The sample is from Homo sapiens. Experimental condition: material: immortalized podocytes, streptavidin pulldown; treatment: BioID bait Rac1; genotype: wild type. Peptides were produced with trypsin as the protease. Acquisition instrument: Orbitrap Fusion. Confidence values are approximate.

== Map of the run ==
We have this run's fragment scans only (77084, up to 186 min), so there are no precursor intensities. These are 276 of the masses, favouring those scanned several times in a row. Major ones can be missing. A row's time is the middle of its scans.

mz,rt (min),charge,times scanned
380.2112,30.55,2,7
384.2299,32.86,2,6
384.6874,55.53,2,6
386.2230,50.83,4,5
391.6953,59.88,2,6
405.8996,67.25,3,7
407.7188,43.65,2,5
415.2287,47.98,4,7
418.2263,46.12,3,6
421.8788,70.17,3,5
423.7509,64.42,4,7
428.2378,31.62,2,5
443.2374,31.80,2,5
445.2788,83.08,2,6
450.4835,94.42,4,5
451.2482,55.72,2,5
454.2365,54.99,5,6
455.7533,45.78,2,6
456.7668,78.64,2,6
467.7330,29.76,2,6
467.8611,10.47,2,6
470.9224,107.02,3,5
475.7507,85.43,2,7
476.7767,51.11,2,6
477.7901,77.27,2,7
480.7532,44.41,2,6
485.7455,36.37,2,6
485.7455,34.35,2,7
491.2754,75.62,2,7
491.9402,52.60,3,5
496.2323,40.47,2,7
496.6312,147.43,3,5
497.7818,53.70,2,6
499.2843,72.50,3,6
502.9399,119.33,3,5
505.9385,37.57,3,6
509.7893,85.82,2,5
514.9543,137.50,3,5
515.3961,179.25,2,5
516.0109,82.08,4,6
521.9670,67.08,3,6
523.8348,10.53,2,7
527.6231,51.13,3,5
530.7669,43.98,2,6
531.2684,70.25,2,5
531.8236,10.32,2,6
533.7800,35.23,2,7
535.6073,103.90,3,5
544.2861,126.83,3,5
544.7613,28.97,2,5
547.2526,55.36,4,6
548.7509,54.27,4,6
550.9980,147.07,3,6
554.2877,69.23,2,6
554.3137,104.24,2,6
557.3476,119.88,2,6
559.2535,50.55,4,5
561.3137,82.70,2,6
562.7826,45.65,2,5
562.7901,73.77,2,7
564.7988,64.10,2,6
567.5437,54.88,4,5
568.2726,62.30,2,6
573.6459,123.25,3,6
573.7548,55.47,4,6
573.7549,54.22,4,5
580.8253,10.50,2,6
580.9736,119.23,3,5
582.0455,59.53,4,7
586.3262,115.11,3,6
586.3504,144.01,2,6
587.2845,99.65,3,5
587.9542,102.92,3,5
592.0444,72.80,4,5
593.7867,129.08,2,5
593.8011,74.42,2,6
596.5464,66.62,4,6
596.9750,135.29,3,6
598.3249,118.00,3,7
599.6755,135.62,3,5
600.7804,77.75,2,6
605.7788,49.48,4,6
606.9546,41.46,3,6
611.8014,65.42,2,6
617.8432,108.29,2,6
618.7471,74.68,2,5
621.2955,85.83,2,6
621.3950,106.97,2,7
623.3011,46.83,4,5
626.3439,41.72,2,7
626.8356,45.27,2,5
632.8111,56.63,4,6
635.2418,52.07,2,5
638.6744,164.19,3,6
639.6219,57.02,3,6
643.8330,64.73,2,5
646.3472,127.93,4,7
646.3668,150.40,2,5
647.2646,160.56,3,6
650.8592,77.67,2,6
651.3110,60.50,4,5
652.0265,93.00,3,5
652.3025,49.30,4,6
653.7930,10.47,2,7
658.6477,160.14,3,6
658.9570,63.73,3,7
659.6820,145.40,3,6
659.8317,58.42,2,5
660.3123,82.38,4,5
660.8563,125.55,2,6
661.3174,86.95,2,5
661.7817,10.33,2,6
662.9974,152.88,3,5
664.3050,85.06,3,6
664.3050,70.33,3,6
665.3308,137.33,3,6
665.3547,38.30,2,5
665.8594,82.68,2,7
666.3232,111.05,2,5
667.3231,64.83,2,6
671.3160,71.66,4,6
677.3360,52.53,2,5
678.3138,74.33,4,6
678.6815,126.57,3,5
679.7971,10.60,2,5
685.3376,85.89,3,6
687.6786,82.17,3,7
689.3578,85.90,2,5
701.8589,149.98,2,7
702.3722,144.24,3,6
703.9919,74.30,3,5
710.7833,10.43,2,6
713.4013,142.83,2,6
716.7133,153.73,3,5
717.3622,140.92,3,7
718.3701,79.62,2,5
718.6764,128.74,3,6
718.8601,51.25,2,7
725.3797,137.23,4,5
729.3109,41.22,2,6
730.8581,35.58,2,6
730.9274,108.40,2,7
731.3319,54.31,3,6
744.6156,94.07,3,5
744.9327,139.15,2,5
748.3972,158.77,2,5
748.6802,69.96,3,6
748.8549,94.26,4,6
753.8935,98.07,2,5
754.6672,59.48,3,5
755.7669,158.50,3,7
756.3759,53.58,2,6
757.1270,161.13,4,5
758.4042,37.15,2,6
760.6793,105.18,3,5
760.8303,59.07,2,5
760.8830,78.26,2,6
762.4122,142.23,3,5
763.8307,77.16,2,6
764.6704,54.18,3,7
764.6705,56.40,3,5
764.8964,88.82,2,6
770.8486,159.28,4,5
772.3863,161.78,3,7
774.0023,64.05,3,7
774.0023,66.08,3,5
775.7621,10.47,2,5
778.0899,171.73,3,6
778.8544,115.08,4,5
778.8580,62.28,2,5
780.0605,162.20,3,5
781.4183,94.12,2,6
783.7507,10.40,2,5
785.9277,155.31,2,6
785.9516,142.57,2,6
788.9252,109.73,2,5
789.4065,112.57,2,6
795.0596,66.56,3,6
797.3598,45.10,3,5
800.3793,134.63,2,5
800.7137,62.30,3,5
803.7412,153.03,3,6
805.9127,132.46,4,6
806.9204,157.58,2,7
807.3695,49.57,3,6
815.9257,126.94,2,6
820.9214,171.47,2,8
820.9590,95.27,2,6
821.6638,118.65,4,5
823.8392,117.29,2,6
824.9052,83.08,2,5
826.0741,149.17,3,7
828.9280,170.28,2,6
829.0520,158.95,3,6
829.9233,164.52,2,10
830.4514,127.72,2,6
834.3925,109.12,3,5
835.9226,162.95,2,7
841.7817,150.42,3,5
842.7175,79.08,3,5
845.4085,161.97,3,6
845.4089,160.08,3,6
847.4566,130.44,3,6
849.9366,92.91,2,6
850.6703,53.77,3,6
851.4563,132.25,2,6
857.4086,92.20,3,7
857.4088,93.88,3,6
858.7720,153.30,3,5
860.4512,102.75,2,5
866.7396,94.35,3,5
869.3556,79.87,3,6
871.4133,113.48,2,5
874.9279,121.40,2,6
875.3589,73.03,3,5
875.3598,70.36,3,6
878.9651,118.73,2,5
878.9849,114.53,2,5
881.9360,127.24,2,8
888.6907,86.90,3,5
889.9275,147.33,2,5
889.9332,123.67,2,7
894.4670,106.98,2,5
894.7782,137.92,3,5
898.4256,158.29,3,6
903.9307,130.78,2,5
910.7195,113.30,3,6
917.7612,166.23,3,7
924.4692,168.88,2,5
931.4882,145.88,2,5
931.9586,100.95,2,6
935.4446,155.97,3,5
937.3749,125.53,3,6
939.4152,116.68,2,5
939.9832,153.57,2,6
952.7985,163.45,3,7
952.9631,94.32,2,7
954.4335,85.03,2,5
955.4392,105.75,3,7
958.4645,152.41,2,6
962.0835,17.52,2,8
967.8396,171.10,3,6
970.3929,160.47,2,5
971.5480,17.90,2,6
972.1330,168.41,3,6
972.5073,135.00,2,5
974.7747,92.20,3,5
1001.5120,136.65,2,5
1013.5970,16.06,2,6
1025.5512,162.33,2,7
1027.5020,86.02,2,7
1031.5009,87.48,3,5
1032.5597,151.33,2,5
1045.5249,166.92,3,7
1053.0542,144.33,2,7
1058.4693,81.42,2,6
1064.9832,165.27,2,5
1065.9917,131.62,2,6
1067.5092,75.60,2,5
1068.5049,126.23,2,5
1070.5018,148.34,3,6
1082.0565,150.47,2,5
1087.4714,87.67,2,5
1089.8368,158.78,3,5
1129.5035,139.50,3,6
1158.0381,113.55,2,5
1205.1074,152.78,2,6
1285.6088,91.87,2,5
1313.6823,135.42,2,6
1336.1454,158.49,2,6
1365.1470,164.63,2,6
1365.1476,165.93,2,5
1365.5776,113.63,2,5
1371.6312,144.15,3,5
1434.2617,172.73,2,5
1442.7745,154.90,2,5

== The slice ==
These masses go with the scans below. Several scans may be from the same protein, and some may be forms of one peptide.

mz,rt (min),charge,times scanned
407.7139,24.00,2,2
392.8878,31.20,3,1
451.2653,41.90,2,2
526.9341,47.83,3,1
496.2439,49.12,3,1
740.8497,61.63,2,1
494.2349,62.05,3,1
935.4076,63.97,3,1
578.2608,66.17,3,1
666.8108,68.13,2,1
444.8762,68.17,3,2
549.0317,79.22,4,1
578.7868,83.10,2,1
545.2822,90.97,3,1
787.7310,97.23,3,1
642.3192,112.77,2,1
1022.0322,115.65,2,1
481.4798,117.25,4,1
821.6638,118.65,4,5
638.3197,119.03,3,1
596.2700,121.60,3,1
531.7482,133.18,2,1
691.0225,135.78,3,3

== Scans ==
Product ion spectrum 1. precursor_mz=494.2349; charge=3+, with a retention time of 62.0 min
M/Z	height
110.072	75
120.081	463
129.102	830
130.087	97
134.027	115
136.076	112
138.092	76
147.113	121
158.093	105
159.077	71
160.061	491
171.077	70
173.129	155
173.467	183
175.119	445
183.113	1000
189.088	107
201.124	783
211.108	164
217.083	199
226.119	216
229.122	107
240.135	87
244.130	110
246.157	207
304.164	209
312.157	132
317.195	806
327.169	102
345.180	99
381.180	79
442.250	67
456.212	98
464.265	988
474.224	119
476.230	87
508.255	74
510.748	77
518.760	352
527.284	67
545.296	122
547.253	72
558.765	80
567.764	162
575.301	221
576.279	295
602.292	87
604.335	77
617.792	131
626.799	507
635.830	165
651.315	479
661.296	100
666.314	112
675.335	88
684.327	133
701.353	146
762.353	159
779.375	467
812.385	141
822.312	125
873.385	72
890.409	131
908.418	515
Assignments: nothing assigned
Possible identities: unknown

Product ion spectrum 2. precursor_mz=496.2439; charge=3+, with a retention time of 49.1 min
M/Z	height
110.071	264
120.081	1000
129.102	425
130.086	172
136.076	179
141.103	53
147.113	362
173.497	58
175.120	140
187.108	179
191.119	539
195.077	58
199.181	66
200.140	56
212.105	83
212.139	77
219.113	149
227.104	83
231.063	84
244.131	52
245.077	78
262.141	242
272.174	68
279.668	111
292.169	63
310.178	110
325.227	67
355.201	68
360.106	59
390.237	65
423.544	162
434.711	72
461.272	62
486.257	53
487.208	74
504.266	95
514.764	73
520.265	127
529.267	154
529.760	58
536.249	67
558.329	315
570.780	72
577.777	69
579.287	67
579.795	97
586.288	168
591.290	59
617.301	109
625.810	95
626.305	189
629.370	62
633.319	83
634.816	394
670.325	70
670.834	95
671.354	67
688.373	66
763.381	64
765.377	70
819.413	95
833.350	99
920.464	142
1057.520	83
Assignments:
y1 +K 147.113
y2 +D 262.141
y4 +LE 504.266
y5 +E 633.319
y6 +K[Carboxymethyl] 819.413
y7 +T 920.464
y8 +H 1057.520
y8^2 529.267
y9^2 +N 586.288
y10^2 +P 634.816
y10^3 423.544
y11^2 +A 670.325
b2 +FA 219.113
y1-H2O 129.102
y1-NH3 130.086
y2-H2O 244.131
y4-H2O 486.257
y8-H2O^2 520.265
y9-NH3^2 577.777
y10-H2O^2 625.810
y10-NH3^2 626.305
a2 191.119
internal-PN 212.105
internal-ED 245.077
internal-ELED 487.208
imm H 110.071
imm F 120.081
Possible identities:
1) FAPNHTK[Carboxymethyl]ELEDK (prob. 0.75)

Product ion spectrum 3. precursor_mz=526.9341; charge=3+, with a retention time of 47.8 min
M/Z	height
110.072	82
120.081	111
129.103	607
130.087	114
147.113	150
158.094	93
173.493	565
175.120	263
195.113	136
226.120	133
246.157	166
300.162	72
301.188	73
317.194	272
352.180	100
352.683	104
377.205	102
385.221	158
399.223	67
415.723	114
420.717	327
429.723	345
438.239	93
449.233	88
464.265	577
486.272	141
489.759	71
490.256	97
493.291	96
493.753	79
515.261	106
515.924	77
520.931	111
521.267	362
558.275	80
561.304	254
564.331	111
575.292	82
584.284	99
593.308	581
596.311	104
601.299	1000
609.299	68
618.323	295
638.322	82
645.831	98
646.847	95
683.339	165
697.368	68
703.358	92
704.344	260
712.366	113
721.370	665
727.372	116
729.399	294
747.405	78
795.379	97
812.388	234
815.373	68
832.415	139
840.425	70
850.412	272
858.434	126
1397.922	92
Assignments:
y1 +R 175.120
y2 +A 246.157
y3 +A 317.194
y4 +F 464.265
y5 +E 593.308
y6 +Q 721.370
y7 +E 850.412
y8^2 +K 489.759
b3 +REV 385.221
b4 +T 486.272
b5 +D 601.299
b6 +K 729.399
b7 +E 858.434
b7^2 429.723
b8^2 +Q 493.753
b9^2 +E 558.275
y1-NH3 158.094
y5-H2O 575.292
y6-H2O 703.358
y6-NH3 704.344
y6-H2O^2 352.180
y11-H2O^2 638.322
b6-NH3 712.366
b7-H2O 840.425
b7-H2O^2 420.717
parent-H2O^3 520.931
parent-NH3^3 521.267
imm F 120.081
Possible identities:
1) REVTDKEQEFAAR (prob. 0.99)

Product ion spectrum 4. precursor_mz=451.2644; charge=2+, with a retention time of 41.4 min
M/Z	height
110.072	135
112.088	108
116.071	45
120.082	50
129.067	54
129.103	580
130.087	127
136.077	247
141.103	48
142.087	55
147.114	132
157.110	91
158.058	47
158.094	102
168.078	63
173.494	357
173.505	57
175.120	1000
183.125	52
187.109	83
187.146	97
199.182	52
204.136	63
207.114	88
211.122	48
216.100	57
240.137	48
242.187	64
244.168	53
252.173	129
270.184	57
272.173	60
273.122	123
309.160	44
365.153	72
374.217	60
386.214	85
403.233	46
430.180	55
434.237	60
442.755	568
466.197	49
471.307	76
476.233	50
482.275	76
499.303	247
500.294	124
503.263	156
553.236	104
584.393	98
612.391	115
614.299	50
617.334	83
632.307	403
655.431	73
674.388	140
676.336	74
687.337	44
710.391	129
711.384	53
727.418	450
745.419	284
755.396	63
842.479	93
Assignments:
y1 +R 175.120
y3 +ID 403.233
y6 +SAL 674.388
y7 +A 745.419
b4 386.214
b5 +L 499.303
b6 +I 612.391
b7 +D 727.418
y1-H2O 157.110
y1-NH3 158.094
y2-NH3 273.122
b2-NH3 211.122
b5-NH3 482.275
b7-NH3 710.391
a5 471.307
a6 584.393
parent-NH3^2 442.755
imm R-NH3 112.088
Possible identities:
1) RASALIDR (prob. 0.99)

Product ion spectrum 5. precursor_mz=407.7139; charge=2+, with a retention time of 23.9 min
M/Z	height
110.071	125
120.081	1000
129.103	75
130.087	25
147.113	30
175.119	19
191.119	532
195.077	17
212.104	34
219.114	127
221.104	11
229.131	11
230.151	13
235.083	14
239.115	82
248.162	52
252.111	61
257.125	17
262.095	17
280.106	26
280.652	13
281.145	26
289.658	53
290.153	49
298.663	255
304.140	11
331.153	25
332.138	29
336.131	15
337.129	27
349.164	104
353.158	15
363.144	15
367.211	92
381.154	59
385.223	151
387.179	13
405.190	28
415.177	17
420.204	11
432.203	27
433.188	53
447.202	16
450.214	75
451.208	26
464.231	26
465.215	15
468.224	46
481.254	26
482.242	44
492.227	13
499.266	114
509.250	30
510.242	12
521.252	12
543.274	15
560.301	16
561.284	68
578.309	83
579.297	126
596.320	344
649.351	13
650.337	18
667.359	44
Assignments:
y1 +K 147.113
y2 +T 248.162
y3 +H 385.223
y4 +N 499.266
y5 +P 596.320
y5^2 298.663
y6 +A 667.359
b2 +FA 219.114
y1-H2O 129.103
y1-NH3 130.087
y2-H2O 230.151
y3-H2O 367.211
y4-H2O 481.254
y4-NH3 482.242
y5-H2O 578.309
y5-NH3 579.297
y5-H2O^2 289.658
y5-NH3^2 290.153
y6-H2O 649.351
y6-NH3 650.337
a2 191.119
internal-PN 212.104
internal-HT-H2O 221.104
internal-HT 239.115
internal-NH 252.111
internal-PNH 349.164
internal-NHT 353.158
internal-APNH 420.204
internal-PNHT 450.214
imm H 110.071
imm F 120.081
Possible identities:
1) FAPNHTK (prob. 0.99)

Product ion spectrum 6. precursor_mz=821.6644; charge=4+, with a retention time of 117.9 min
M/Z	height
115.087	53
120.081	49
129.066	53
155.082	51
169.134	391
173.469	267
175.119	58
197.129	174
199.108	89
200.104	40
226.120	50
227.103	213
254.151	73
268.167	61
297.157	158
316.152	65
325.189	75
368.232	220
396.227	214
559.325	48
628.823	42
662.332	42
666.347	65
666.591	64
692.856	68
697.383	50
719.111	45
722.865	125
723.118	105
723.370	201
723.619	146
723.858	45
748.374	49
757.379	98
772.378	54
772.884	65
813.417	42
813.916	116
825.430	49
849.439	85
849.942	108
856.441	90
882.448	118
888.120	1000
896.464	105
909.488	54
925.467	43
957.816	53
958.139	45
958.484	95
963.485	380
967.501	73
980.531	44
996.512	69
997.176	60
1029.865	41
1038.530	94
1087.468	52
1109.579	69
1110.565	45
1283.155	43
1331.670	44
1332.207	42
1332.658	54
Assignments: nothing assigned
Possible identities: unidentified

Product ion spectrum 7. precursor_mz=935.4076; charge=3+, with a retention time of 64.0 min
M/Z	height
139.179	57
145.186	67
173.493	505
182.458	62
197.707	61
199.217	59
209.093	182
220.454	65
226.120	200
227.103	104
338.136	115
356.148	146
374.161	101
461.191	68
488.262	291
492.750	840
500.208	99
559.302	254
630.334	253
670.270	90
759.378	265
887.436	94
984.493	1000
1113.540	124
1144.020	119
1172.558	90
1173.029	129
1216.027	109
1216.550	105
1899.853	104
Assignments:
y5 488.262
y6 +A 559.302
y7 +A 630.334
y8 +E 759.378
y9 +Q 887.436
y10 +P 984.493
y10^2 492.750
y11 +E 1113.540
y22^2 1144.020
y24^2 +SG 1216.027
b3 +[Acetyl]-TTE 374.161
b4 +S 461.191
b2-H2O 227.103
b3-H2O 356.148
b5-H2O 500.208
internal-PQ 226.120
internal-PDQEAE 670.270
Possible identities:
1) [Acetyl]-TTESGSDSESKPDQEAEPQEAAGAQGR (prob. 0.90)

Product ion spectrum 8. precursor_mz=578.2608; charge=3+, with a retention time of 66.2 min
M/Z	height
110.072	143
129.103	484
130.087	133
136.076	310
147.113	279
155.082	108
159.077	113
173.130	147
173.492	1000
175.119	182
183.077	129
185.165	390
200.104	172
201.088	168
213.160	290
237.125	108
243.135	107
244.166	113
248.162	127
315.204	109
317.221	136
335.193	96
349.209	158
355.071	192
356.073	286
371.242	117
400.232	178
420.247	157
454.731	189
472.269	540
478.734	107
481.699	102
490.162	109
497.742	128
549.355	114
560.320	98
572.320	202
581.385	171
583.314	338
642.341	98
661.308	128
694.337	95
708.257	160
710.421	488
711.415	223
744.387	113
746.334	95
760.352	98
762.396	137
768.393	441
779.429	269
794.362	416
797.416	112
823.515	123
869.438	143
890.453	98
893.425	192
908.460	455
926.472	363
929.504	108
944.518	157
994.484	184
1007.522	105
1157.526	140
Assignments:
y1 +K 147.113
y2 +T 248.162
y3 +T 349.209
y4 +A 420.247
y5 +Y 583.314
y7 +GQ 768.393
y8 +T 869.438
y9 +G 926.472
b7 708.257
y1-H2O 129.103
y1-NH3 130.087
y6-NH3 694.337
y9-H2O 908.460
y9-H2O^2 454.731
y10-H2O 1007.522
b5-H2O 490.162
imm Y 136.076
Possible identities:
1) DSM[Oxidation]SAAEVGTGQYATTK (prob. 0.99)

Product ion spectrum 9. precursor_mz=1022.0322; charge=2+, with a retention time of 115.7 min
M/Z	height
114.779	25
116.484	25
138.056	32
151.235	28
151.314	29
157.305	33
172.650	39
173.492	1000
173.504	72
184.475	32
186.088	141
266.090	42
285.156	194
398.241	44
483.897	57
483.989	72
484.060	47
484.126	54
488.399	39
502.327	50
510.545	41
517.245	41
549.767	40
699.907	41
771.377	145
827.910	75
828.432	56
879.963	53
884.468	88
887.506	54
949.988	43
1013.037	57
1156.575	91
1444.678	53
Assignments:
y4 502.327
y9 1156.575
y14^2 879.963
b2 +GQ 186.088
b3 +V 285.156
b4 +L 398.241
b8 887.506
b13^2 771.377
b14^2 +L 827.910
b15^2 +L 884.468
parent-H2O^2 1013.037
Possible identities:
1) GQVLFDKVC[Carboxymethyl]EHLNLLEK (prob. 0.90)

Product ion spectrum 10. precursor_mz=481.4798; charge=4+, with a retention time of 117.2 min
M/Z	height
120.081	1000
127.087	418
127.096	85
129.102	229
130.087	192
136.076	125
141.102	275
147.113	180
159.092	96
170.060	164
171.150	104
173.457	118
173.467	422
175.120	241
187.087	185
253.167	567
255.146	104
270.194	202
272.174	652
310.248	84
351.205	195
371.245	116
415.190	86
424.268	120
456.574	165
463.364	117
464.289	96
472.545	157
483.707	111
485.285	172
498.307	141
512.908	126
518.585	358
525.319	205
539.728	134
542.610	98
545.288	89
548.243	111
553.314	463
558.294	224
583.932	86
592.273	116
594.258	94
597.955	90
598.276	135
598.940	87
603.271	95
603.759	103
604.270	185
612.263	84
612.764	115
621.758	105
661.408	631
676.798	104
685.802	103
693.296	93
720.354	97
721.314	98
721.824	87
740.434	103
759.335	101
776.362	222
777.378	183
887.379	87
Assignments:
y1 +K 147.113
y3 +GF 351.205
y4 +I 464.289
y10^2 612.263
y11^2 +F 685.802
b2 +IR 270.194
b4 +PG 424.268
b5 +E 553.314
y1-H2O 129.102
y1-NH3 130.087
y10-H2O^2 603.271
y10-NH3^2 603.759
y11-H2O^2 676.798
b2-NH3 253.167
b2-NH3^2 127.087
b3-H2O^2 175.120
b12-H2O^2 721.314
a5 525.319
imm F 120.081
y10^2+i 612.764
Possible identities:
1) IRPGEFEQFESTIGFK with a calcium ion in place of two protons (+37.947 Da); the site is not settled (prob. 0.90)

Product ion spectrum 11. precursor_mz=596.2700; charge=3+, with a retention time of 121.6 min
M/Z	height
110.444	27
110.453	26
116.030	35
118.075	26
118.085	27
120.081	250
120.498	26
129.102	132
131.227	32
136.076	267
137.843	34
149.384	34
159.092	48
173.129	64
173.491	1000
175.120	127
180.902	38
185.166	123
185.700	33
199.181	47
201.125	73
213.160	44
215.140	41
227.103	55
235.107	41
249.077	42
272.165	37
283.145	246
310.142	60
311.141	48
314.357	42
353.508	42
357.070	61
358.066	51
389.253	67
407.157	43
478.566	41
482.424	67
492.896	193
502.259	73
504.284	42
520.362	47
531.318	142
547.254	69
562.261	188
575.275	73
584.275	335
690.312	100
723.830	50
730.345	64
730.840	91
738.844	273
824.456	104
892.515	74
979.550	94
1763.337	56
Assignments:
y1 +R 175.120
y3 +IT 389.253
y4 +D 504.284
y10^2 584.275
y12^2 +PD 690.312
y13^2 +P 738.844
y13^3 492.896
y14^3 +Y 547.254
b2 +FY 311.141
y10-H2O^2 575.275
a2 283.145
internal-PPD 310.142
imm F 120.081
imm Y 136.076
Possible identities:
1) FYPPDPAQLSEDITR with a calcium ion in place of two protons (+37.947 Da) (unlocalised) (prob. 0.40)

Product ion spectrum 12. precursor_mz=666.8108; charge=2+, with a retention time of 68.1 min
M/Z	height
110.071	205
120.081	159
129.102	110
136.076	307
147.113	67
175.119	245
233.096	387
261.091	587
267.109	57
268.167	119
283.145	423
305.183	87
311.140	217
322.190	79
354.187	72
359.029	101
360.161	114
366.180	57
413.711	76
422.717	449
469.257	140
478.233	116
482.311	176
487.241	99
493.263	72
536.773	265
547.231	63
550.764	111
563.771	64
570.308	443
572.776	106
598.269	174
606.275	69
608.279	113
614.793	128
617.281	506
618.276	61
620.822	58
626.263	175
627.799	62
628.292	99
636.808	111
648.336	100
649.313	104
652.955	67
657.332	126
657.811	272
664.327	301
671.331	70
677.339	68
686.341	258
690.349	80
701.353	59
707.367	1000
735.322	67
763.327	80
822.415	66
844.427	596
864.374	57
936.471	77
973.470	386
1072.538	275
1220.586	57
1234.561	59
Assignments:
y1 +R 175.119
y2 +F 322.190
y3 +F 469.257
y4 +T 570.308
y5 +H 707.367
y5^2 354.187
y6 +H 844.427
y6^2 422.717
y7 +E 973.470
y7^2 487.241
y8 +V 1072.538
y8^2 536.773
y9^2 +C[Carboxymethyl] 617.281
b2 +VC[Carboxymethyl] 261.091
b3 +V 360.161
b5 +EH 626.263
b6 +H 763.327
b7 +T 864.374
y6-H2O^2 413.711
y7-H2O^2 478.233
y9-H2O^2 608.279
a2 233.096
a5 598.269
parent-H2O^2 657.811
internal-EH 267.109
internal-VEH 366.180
imm H 110.071
imm F 120.081
Possible identities:
1) VC[Carboxymethyl]VEHHTFFR (prob. 0.99)

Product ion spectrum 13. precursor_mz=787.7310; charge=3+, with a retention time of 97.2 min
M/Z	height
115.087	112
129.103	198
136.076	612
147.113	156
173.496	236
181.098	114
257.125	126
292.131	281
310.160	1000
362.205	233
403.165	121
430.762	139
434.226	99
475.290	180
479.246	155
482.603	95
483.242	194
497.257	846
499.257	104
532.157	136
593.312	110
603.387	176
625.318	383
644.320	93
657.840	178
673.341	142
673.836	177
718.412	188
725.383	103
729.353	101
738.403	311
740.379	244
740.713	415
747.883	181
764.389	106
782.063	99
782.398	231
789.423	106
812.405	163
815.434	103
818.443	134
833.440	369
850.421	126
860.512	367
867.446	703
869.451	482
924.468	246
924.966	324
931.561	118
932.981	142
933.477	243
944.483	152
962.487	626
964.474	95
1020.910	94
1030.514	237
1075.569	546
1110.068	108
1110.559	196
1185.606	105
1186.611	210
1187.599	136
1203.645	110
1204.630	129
Assignments:
y1 +K 147.113
y3 +SQ 362.205
y4 +L 475.290
y5 +K 603.387
y6 +D 718.412
y7 +D 833.440
y8 +E 962.487
y9 +L 1075.569
y10 +Q 1203.645
y12^2 +YQ 747.883
y13^2 +E 812.405
y15^2 +QL 932.981
y16^2 +K[Biotin] 1110.068
y16^3 740.379
b3 +AAK[Biotin] 497.257
b4 +Q 625.318
b5 +L 738.403
b6 +E 867.446
b6^2 434.226
b7 +Y 1030.514
y1-H2O 129.103
y7-H2O 815.434
y8-H2O 944.483
y10-H2O 1185.606
y10-NH3 1186.611
y10-H2O^2 593.312
y11-NH3^2 657.840
y15-NH3^2 924.468
b3-H2O 479.246
b6-NH3 850.421
a2 115.087
parent-NH3^3 782.063
internal-QQ 257.125
internal-YQ 292.131
internal-K[Biotin]Q 483.242
internal-QQLE 499.257
imm Y 136.076
y16^3+i 740.713
parent-NH3^3+i 782.398
y15-NH3^2+i 924.966
y15^2+i 933.477
Possible identities:
1) AAK[Biotin]QLEYQQLEDDKLSQK (prob. 0.85)

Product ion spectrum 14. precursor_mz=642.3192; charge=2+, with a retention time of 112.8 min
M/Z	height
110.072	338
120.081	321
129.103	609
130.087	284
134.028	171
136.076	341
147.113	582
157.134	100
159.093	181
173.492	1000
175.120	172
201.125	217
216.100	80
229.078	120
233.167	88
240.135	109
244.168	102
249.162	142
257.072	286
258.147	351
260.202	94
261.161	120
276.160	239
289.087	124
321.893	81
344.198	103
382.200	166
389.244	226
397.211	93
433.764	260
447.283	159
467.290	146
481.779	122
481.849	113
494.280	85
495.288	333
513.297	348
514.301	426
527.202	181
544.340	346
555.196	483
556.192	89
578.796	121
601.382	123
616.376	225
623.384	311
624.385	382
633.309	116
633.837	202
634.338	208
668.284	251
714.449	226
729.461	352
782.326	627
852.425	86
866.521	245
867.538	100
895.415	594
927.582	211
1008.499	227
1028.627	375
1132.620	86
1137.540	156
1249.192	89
Assignments:
y1 +K 147.113
y2 +E 276.160
y3 +L 389.244
y5 +NL 616.376
y6 +L 729.461
y7 +H 866.521
y7^2 433.764
y9^2 +C[Carboxymethyl]E 578.796
b2 +[Formyl]-VC[Carboxymethyl] 289.087
b4 +EH 555.196
b5 +L 668.284
b6 +N 782.326
b7 +L 895.415
b8 +L 1008.499
b9 +E 1137.540
y1-H2O 129.103
y1-NH3 130.087
y2-H2O 258.147
a4 527.202
imm H 110.072
Possible identities:
1) [Formyl]-VC[Carboxymethyl]EHLNLLEK (prob. 0.90)

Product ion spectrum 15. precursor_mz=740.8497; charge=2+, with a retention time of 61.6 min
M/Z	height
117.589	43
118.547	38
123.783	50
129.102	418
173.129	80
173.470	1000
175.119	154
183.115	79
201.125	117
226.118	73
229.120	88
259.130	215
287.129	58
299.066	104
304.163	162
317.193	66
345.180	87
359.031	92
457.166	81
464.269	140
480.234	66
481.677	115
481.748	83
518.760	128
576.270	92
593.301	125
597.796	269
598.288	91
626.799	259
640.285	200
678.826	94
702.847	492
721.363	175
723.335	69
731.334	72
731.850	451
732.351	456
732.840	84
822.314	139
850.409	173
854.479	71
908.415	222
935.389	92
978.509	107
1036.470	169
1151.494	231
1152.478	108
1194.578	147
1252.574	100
Against scan 3, this peptide measures about 98.10 Da lighter. The peaks in common include scan 3's y1, y3, y4, y5, y6 and y7.
Assignments:
y1 +R 175.119
y3 +AA 317.193
y4 +F 464.269
y5 +E 593.301
y6 +Q 721.363
y7 +E 850.409
y8^2 +K[Carboxymethyl] 518.760
y9^2 +D 576.270
y10 +T 1252.574
y10^2 626.799
b2 +EV 229.120
a2 201.125
parent-H2O^2 731.850
parent-NH3^2 732.351
Possible identities:
1) EVTDK[Carboxymethyl]EQEFAAR (prob. 0.70)

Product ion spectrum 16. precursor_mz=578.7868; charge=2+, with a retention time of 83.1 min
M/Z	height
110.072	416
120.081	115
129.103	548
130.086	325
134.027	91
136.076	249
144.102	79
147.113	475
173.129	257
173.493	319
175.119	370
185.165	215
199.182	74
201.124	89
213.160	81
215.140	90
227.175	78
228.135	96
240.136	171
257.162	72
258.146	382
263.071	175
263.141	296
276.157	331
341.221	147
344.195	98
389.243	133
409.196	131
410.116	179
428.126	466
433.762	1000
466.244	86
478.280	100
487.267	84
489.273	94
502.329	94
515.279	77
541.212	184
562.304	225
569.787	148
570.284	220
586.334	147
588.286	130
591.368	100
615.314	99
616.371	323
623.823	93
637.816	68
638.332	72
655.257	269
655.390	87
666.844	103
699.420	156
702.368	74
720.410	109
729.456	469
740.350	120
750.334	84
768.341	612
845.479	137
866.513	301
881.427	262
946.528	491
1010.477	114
Against scan 14, this peptide measures about 127.06 Da lighter. The peaks in common include that scan's y1, y2, y3, y5, y6, y7 and y7^2. Moved by the same mass: that scan's b4 to 428.126 (b3 here), b5 to 541.212 (b4 here), b6 to 655.257 (b5 here), b7 to 768.341 (b6 here), b8 to 881.427 (b7 here).
Assignments:
y1 +K 147.113
y2 +E 276.157
y3 +L 389.243
y4 +L 502.329
y5 +N 616.371
y6 +L 729.456
y7 +H 866.513
y7^2 433.762
b3 +C[Carboxymethyl]EH 428.126
b4 +L 541.212
b5 +N 655.257
b6 +L 768.341
b7 +L 881.427
b8 +E 1010.477
y1-H2O 129.103
y1-NH3 130.086
y2-H2O 258.146
y8-H2O^2 489.273
b3-H2O 410.116
b6-H2O 750.334
a1 134.027
a2 263.071
a6 740.350
parent-H2O^2 569.787
parent-NH3^2 570.284
internal-LL-CO 199.182
internal-LL 227.175
internal-LN 228.135
internal-LNL 341.221
internal-HLNL 478.280
imm H 110.072
Possible identities:
1) C[Carboxymethyl]EHLNLLEK (prob. 0.99)

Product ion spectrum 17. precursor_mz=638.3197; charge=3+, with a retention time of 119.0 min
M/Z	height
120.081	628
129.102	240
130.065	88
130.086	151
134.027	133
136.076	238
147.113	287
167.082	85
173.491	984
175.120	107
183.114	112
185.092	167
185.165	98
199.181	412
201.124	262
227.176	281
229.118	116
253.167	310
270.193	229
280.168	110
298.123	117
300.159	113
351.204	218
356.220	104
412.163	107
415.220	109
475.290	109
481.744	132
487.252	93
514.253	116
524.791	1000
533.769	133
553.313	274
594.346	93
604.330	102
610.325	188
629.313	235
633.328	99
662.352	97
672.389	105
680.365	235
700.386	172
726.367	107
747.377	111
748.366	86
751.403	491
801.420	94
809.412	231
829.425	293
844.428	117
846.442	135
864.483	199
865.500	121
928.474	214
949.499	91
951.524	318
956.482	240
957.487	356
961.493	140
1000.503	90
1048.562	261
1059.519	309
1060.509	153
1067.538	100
Against scan 10, this peptide measures about 9.95 Da lighter. The peaks in common include scan 10's b2, b5, y1 and y3.
Assignments:
y1 +K 147.113
y3 +GF 351.204
y6 +S[Formyl]TI 680.365
y7 +E 809.412
y8 +F 956.482
b2 +IR 270.193
b5 +PGE 553.313
b6 +F 700.386
b7 +E 829.425
b7^2 415.220
b8 +Q 957.487
y1-H2O 129.102
y1-NH3 130.086
y6-H2O 662.352
y9-H2O^2 533.769
b2-NH3 253.167
b3-H2O^2 175.120
a6 672.389
imm F 120.081
Possible identities:
1) IRPGEFEQFES[Formyl]TIGFK (prob. 0.65)
2) IRPGEFEQFEST[Formyl]IGFK (prob. 0.25)

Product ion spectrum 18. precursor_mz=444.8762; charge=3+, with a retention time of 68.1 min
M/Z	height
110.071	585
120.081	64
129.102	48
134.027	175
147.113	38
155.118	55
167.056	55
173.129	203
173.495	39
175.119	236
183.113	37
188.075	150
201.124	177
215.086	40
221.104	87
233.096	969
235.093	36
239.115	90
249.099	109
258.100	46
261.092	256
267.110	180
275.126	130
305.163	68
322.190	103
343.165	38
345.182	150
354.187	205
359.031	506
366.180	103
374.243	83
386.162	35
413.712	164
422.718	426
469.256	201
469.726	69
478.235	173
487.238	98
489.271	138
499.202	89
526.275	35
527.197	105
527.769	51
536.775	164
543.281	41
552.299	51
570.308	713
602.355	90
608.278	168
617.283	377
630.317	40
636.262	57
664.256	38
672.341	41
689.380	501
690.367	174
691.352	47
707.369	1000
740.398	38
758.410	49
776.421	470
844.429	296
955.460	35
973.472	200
The same neutral mass as scan 12, at another charge and at about the same time. The peaks in common include scan 12's y5, y5^2, y6, y6^2, y7, y7^2, y8^2 and y9^2.
Assignments:
y1 +R 175.119
y2 +F 322.190
y3 +F 469.256
y4 +T 570.308
y5 +H 707.369
y5^2 354.187
y6 +H 844.429
y6^2 422.718
y7 +E 973.472
y7^2 487.238
y8^2 +V 536.775
y9^2 +C[Carboxymethyl] 617.283
b2 +VC[Carboxymethyl] 261.092
y2-NH3 305.163
y4-H2O 552.299
y5-H2O^2 345.182
y6-H2O^2 413.712
y7-H2O 955.460
y7-H2O^2 478.235
y8-H2O^2 527.769
y9-H2O^2 608.278
a2 233.096
internal-HT-H2O 221.104
internal-HT 239.115
internal-EH-H2O 249.099
internal-EH 267.110
internal-HH 275.126
internal-VEH 366.180
internal-C[Carboxymethyl]VEH 527.197
imm H 110.071
imm F 120.081
Possible identities:
1) VC[Carboxymethyl]VEHHTFFR (prob. 0.99)

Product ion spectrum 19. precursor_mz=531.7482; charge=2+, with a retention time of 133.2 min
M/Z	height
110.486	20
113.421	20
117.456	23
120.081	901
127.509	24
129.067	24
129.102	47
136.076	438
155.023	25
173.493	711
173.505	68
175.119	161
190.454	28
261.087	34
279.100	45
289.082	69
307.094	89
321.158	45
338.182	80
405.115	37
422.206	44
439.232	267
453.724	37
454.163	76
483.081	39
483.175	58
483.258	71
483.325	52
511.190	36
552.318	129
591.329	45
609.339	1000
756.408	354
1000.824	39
Assignments:
y1 +R 175.119
y2 +Y 338.182
y3 +T 439.232
y4 +L 552.318
y5 +G 609.339
y6 +F 756.408
b2 +[Formyl]-DY 307.094
b3 +F 454.163
b4 +G 511.190
y2-NH3 321.158
y3-NH3 422.206
y5-H2O 591.329
b2-H2O 289.082
a2 279.100
imm F 120.081
imm Y 136.076
Possible identities:
1) [Formyl]-DYFGLTYR (prob. 0.90)

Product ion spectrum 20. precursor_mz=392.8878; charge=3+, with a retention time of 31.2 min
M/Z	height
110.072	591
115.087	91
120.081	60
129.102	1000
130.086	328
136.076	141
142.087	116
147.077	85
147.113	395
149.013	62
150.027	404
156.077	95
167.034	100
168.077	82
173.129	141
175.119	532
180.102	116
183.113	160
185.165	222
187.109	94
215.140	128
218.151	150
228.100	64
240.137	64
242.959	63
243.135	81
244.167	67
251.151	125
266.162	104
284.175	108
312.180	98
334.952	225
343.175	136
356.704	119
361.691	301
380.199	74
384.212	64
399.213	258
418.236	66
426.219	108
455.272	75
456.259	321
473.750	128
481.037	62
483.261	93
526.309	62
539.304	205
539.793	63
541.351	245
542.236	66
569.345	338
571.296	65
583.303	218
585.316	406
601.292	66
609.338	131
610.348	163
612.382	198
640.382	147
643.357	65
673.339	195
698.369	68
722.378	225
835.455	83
Assignments:
y1 +R 175.119
y2 +H 312.180
y3 +S 399.213
y4 +K[Carboxymethyl] 585.316
y5 +H 722.378
y5^2 361.691
y6 +L 835.455
y6^2 418.236
y8^2 +IE 539.304
y7-H2O^2 473.750
a2 185.165
internal-ELH 380.199
imm H 110.072
Possible identities:
1) VIELHK[Carboxymethyl]SHR (prob. 0.75)

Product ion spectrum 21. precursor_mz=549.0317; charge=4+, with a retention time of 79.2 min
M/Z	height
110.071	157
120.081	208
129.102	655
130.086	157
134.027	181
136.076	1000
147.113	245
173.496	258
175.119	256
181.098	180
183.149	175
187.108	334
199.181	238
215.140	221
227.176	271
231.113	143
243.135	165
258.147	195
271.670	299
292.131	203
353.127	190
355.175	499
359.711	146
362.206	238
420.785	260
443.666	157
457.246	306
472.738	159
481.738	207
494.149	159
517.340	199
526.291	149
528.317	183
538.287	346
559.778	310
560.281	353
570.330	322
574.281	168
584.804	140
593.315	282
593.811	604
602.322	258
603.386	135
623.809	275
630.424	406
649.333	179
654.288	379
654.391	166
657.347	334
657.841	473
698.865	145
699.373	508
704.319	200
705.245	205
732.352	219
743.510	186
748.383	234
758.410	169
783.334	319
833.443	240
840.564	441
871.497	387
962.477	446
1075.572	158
Relative to scan 13, this peptide measures about 168.07 Da lighter. The peaks in common include scan 13's y1, y3, y5, y7, y8 and y9. Shifted by that mass: scan 13's b4 to 457.246, b5 to 570.330, b6 to 699.373.
Assignments:
y1 +K 147.113
y3 +SQ 362.206
y5 +KL 603.386
y6^2 +D 359.711
y7 +D 833.443
y8 +E 962.477
y8^2 481.738
y9 +L 1075.572
y9^2 538.287
y10^2 +Q 602.322
b4 457.246
b5 +L 570.330
b6 +E 699.373
b9^2 +YQQ 559.778
y1-H2O 129.102
y1-NH3 130.086
y2-NH3 258.147
y8-H2O^2 472.738
y10-H2O^2 593.315
y10-NH3^2 593.811
y11-H2O^2 657.347
y11-NH3^2 657.841
internal-LE-CO 215.140
internal-LE 243.135
internal-YQ 292.131
imm Y 136.076
b9^2+i 560.281
Possible identities:
1) AAK[Carboxymethyl]QLEYQQLEDDKLSQK (prob. 0.70)

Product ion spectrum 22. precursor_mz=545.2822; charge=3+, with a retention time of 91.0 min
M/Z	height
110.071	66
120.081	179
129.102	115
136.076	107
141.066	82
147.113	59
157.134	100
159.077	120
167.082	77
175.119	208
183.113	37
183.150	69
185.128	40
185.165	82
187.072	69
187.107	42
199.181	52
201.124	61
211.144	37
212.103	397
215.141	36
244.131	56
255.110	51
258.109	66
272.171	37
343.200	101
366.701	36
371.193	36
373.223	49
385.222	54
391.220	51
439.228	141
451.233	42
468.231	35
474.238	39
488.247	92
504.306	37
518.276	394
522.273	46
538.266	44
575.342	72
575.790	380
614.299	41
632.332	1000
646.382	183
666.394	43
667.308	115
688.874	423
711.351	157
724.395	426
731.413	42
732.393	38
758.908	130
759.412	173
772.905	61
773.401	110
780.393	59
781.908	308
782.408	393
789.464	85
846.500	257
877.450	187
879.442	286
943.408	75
Assignments:
y1 +R 175.119
y3 +FE 451.233
y4 +Y 614.299
y5 +P 711.351
y7 +PA 879.442
y8^2 +R 518.276
y9^2 +D 575.790
y10^2 +I 632.332
y11^2 +L 688.874
y12^2 +A 724.395
y13^2 +S[Formyl] 781.908
b2 +AS[Formyl] 187.072
b3 +A 258.109
b4 +L 371.193
y13-H2O^2 772.905
y13-NH3^2 773.401
a2 159.077
a4 343.200
internal-AL-CO 157.134
internal-AL 185.128
internal-IDR 385.222
imm F 120.081
imm Y 136.076
y13^2+i 782.408
Possible identities:
1) AS[Formyl]ALIDRPAPYFER (prob. 0.85)

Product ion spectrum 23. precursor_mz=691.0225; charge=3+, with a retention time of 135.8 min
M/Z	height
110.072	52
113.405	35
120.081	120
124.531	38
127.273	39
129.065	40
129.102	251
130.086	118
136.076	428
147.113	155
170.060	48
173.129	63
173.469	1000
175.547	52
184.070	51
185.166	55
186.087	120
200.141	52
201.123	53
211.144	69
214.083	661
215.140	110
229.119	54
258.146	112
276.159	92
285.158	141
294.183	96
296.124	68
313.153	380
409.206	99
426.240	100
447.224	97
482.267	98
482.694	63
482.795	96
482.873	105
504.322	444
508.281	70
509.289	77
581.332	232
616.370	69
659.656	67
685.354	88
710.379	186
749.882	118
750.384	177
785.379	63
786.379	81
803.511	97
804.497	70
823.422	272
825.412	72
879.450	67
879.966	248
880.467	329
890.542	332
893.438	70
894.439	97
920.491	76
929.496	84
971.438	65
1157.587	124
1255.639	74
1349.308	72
Compared with scan 9, this peptide measures about 28.00 Da heavier. Recurring here: scan 9's y14^2. Moved by the same mass, divided by the ion's charge: that scan's b2 to 214.083, b3 to 313.153, b4 to 426.240, b13^2 to 785.379.
Assignments:
y1 +K 147.113
y2 +E 276.159
y5 +NLL 616.370
y10 1255.639
y12^2 +DK 749.882
y13^2 +F 823.422
y14^2 +L 879.966
y15^2 +V 929.496
b2 +[Formyl]-GQ 214.083
b3 +V 313.153
b4 +L 426.240
b13^2 785.379
y1-H2O 129.102
y1-NH3 130.086
y2-H2O 258.146
y15-H2O^2 920.491
b3-NH3 296.124
b4-NH3 409.206
a2 186.087
a3 285.158
parent-NH3^3 685.354
imm H 110.072
imm F 120.081
y12^2+i 750.384
y14^2+i 880.467
Possible identities:
1) [Formyl]-GQVLFDKVC[Carboxymethyl]EHLNLLEK (prob. 0.85)

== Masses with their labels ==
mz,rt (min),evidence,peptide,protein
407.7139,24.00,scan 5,FAPNHTK,EPB41L3
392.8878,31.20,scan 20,VIELHK[Carboxymethyl]SHR (uncertain),"EPB41L3, if the peptide is right"
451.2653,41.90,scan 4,RASALIDR,EPB41L3
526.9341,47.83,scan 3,REVTDKEQEFAAR,EPB41L3
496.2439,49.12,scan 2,FAPNHTK[Carboxymethyl]ELEDK (uncertain),"EPB41L3, if the peptide is right"
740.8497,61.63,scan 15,EVTDK[Carboxymethyl]EQEFAAR (uncertain),"EPB41L3, if the peptide is right"
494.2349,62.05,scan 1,unknown,-
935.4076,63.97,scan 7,[Acetyl]-TTESGSDSESKPDQEAEPQEAAGAQGR,EPB41L3
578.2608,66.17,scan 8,DSM[Oxidation]SAAEVGTGQYATTK,a variant or close relative of EPB41L3
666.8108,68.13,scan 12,VC[Carboxymethyl]VEHHTFFR,EPB41L3 (or a close relative)
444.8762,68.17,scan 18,VC[Carboxymethyl]VEHHTFFR,EPB41L3 (or a close relative)
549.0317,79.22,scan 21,AAK[Carboxymethyl]QLEYQQLEDDKLSQK (uncertain),"EPB41L3, if the peptide is right"
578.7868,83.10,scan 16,C[Carboxymethyl]EHLNLLEK,EPB41L3 (or a close relative)
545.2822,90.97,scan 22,AS[Formyl]ALIDRPAPYFER,EPB41L3
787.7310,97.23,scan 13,AAK[Biotin]QLEYQQLEDDKLSQK,EPB41L3
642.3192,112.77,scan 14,[Formyl]-VC[Carboxymethyl]EHLNLLEK,EPB41L3 (or a close relative)
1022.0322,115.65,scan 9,GQVLFDKVC[Carboxymethyl]EHLNLLEK,EPB41L3 (or a close relative)
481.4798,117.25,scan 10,IRPGEFEQFESTIGFK with a calcium ion in place of two protons (+37.947 Da) (unlocalised),EPB41L3
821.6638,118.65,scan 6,unknown,-
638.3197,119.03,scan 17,IRPGEFEQFES[Formyl]TIGFK (site uncertain),EPB41L3
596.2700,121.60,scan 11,"FYPPDPAQLSEDITR and a calcium ion in place of two protons (+37.947 Da), position not fixed by the fragments (only a guess)","EPB41L3, if the peptide is right"
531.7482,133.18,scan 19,[Formyl]-DYFGLTYR,EPB41L3
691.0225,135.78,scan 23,[Formyl]-GQVLFDKVC[Carboxymethyl]EHLNLLEK,EPB41L3 (or a close relative)

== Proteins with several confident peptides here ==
- Scans 3, 4, 5, 7, 8, 9, 10, 12, 13, 14, 16, 17, 18, 19, 22 and 23: 13 peptides of Band 4.1-like protein 3 (EPB41L3, Q9Y2J2) or of its close relatives. Scans 2, 11, 15, 20 and 21 may belong here too.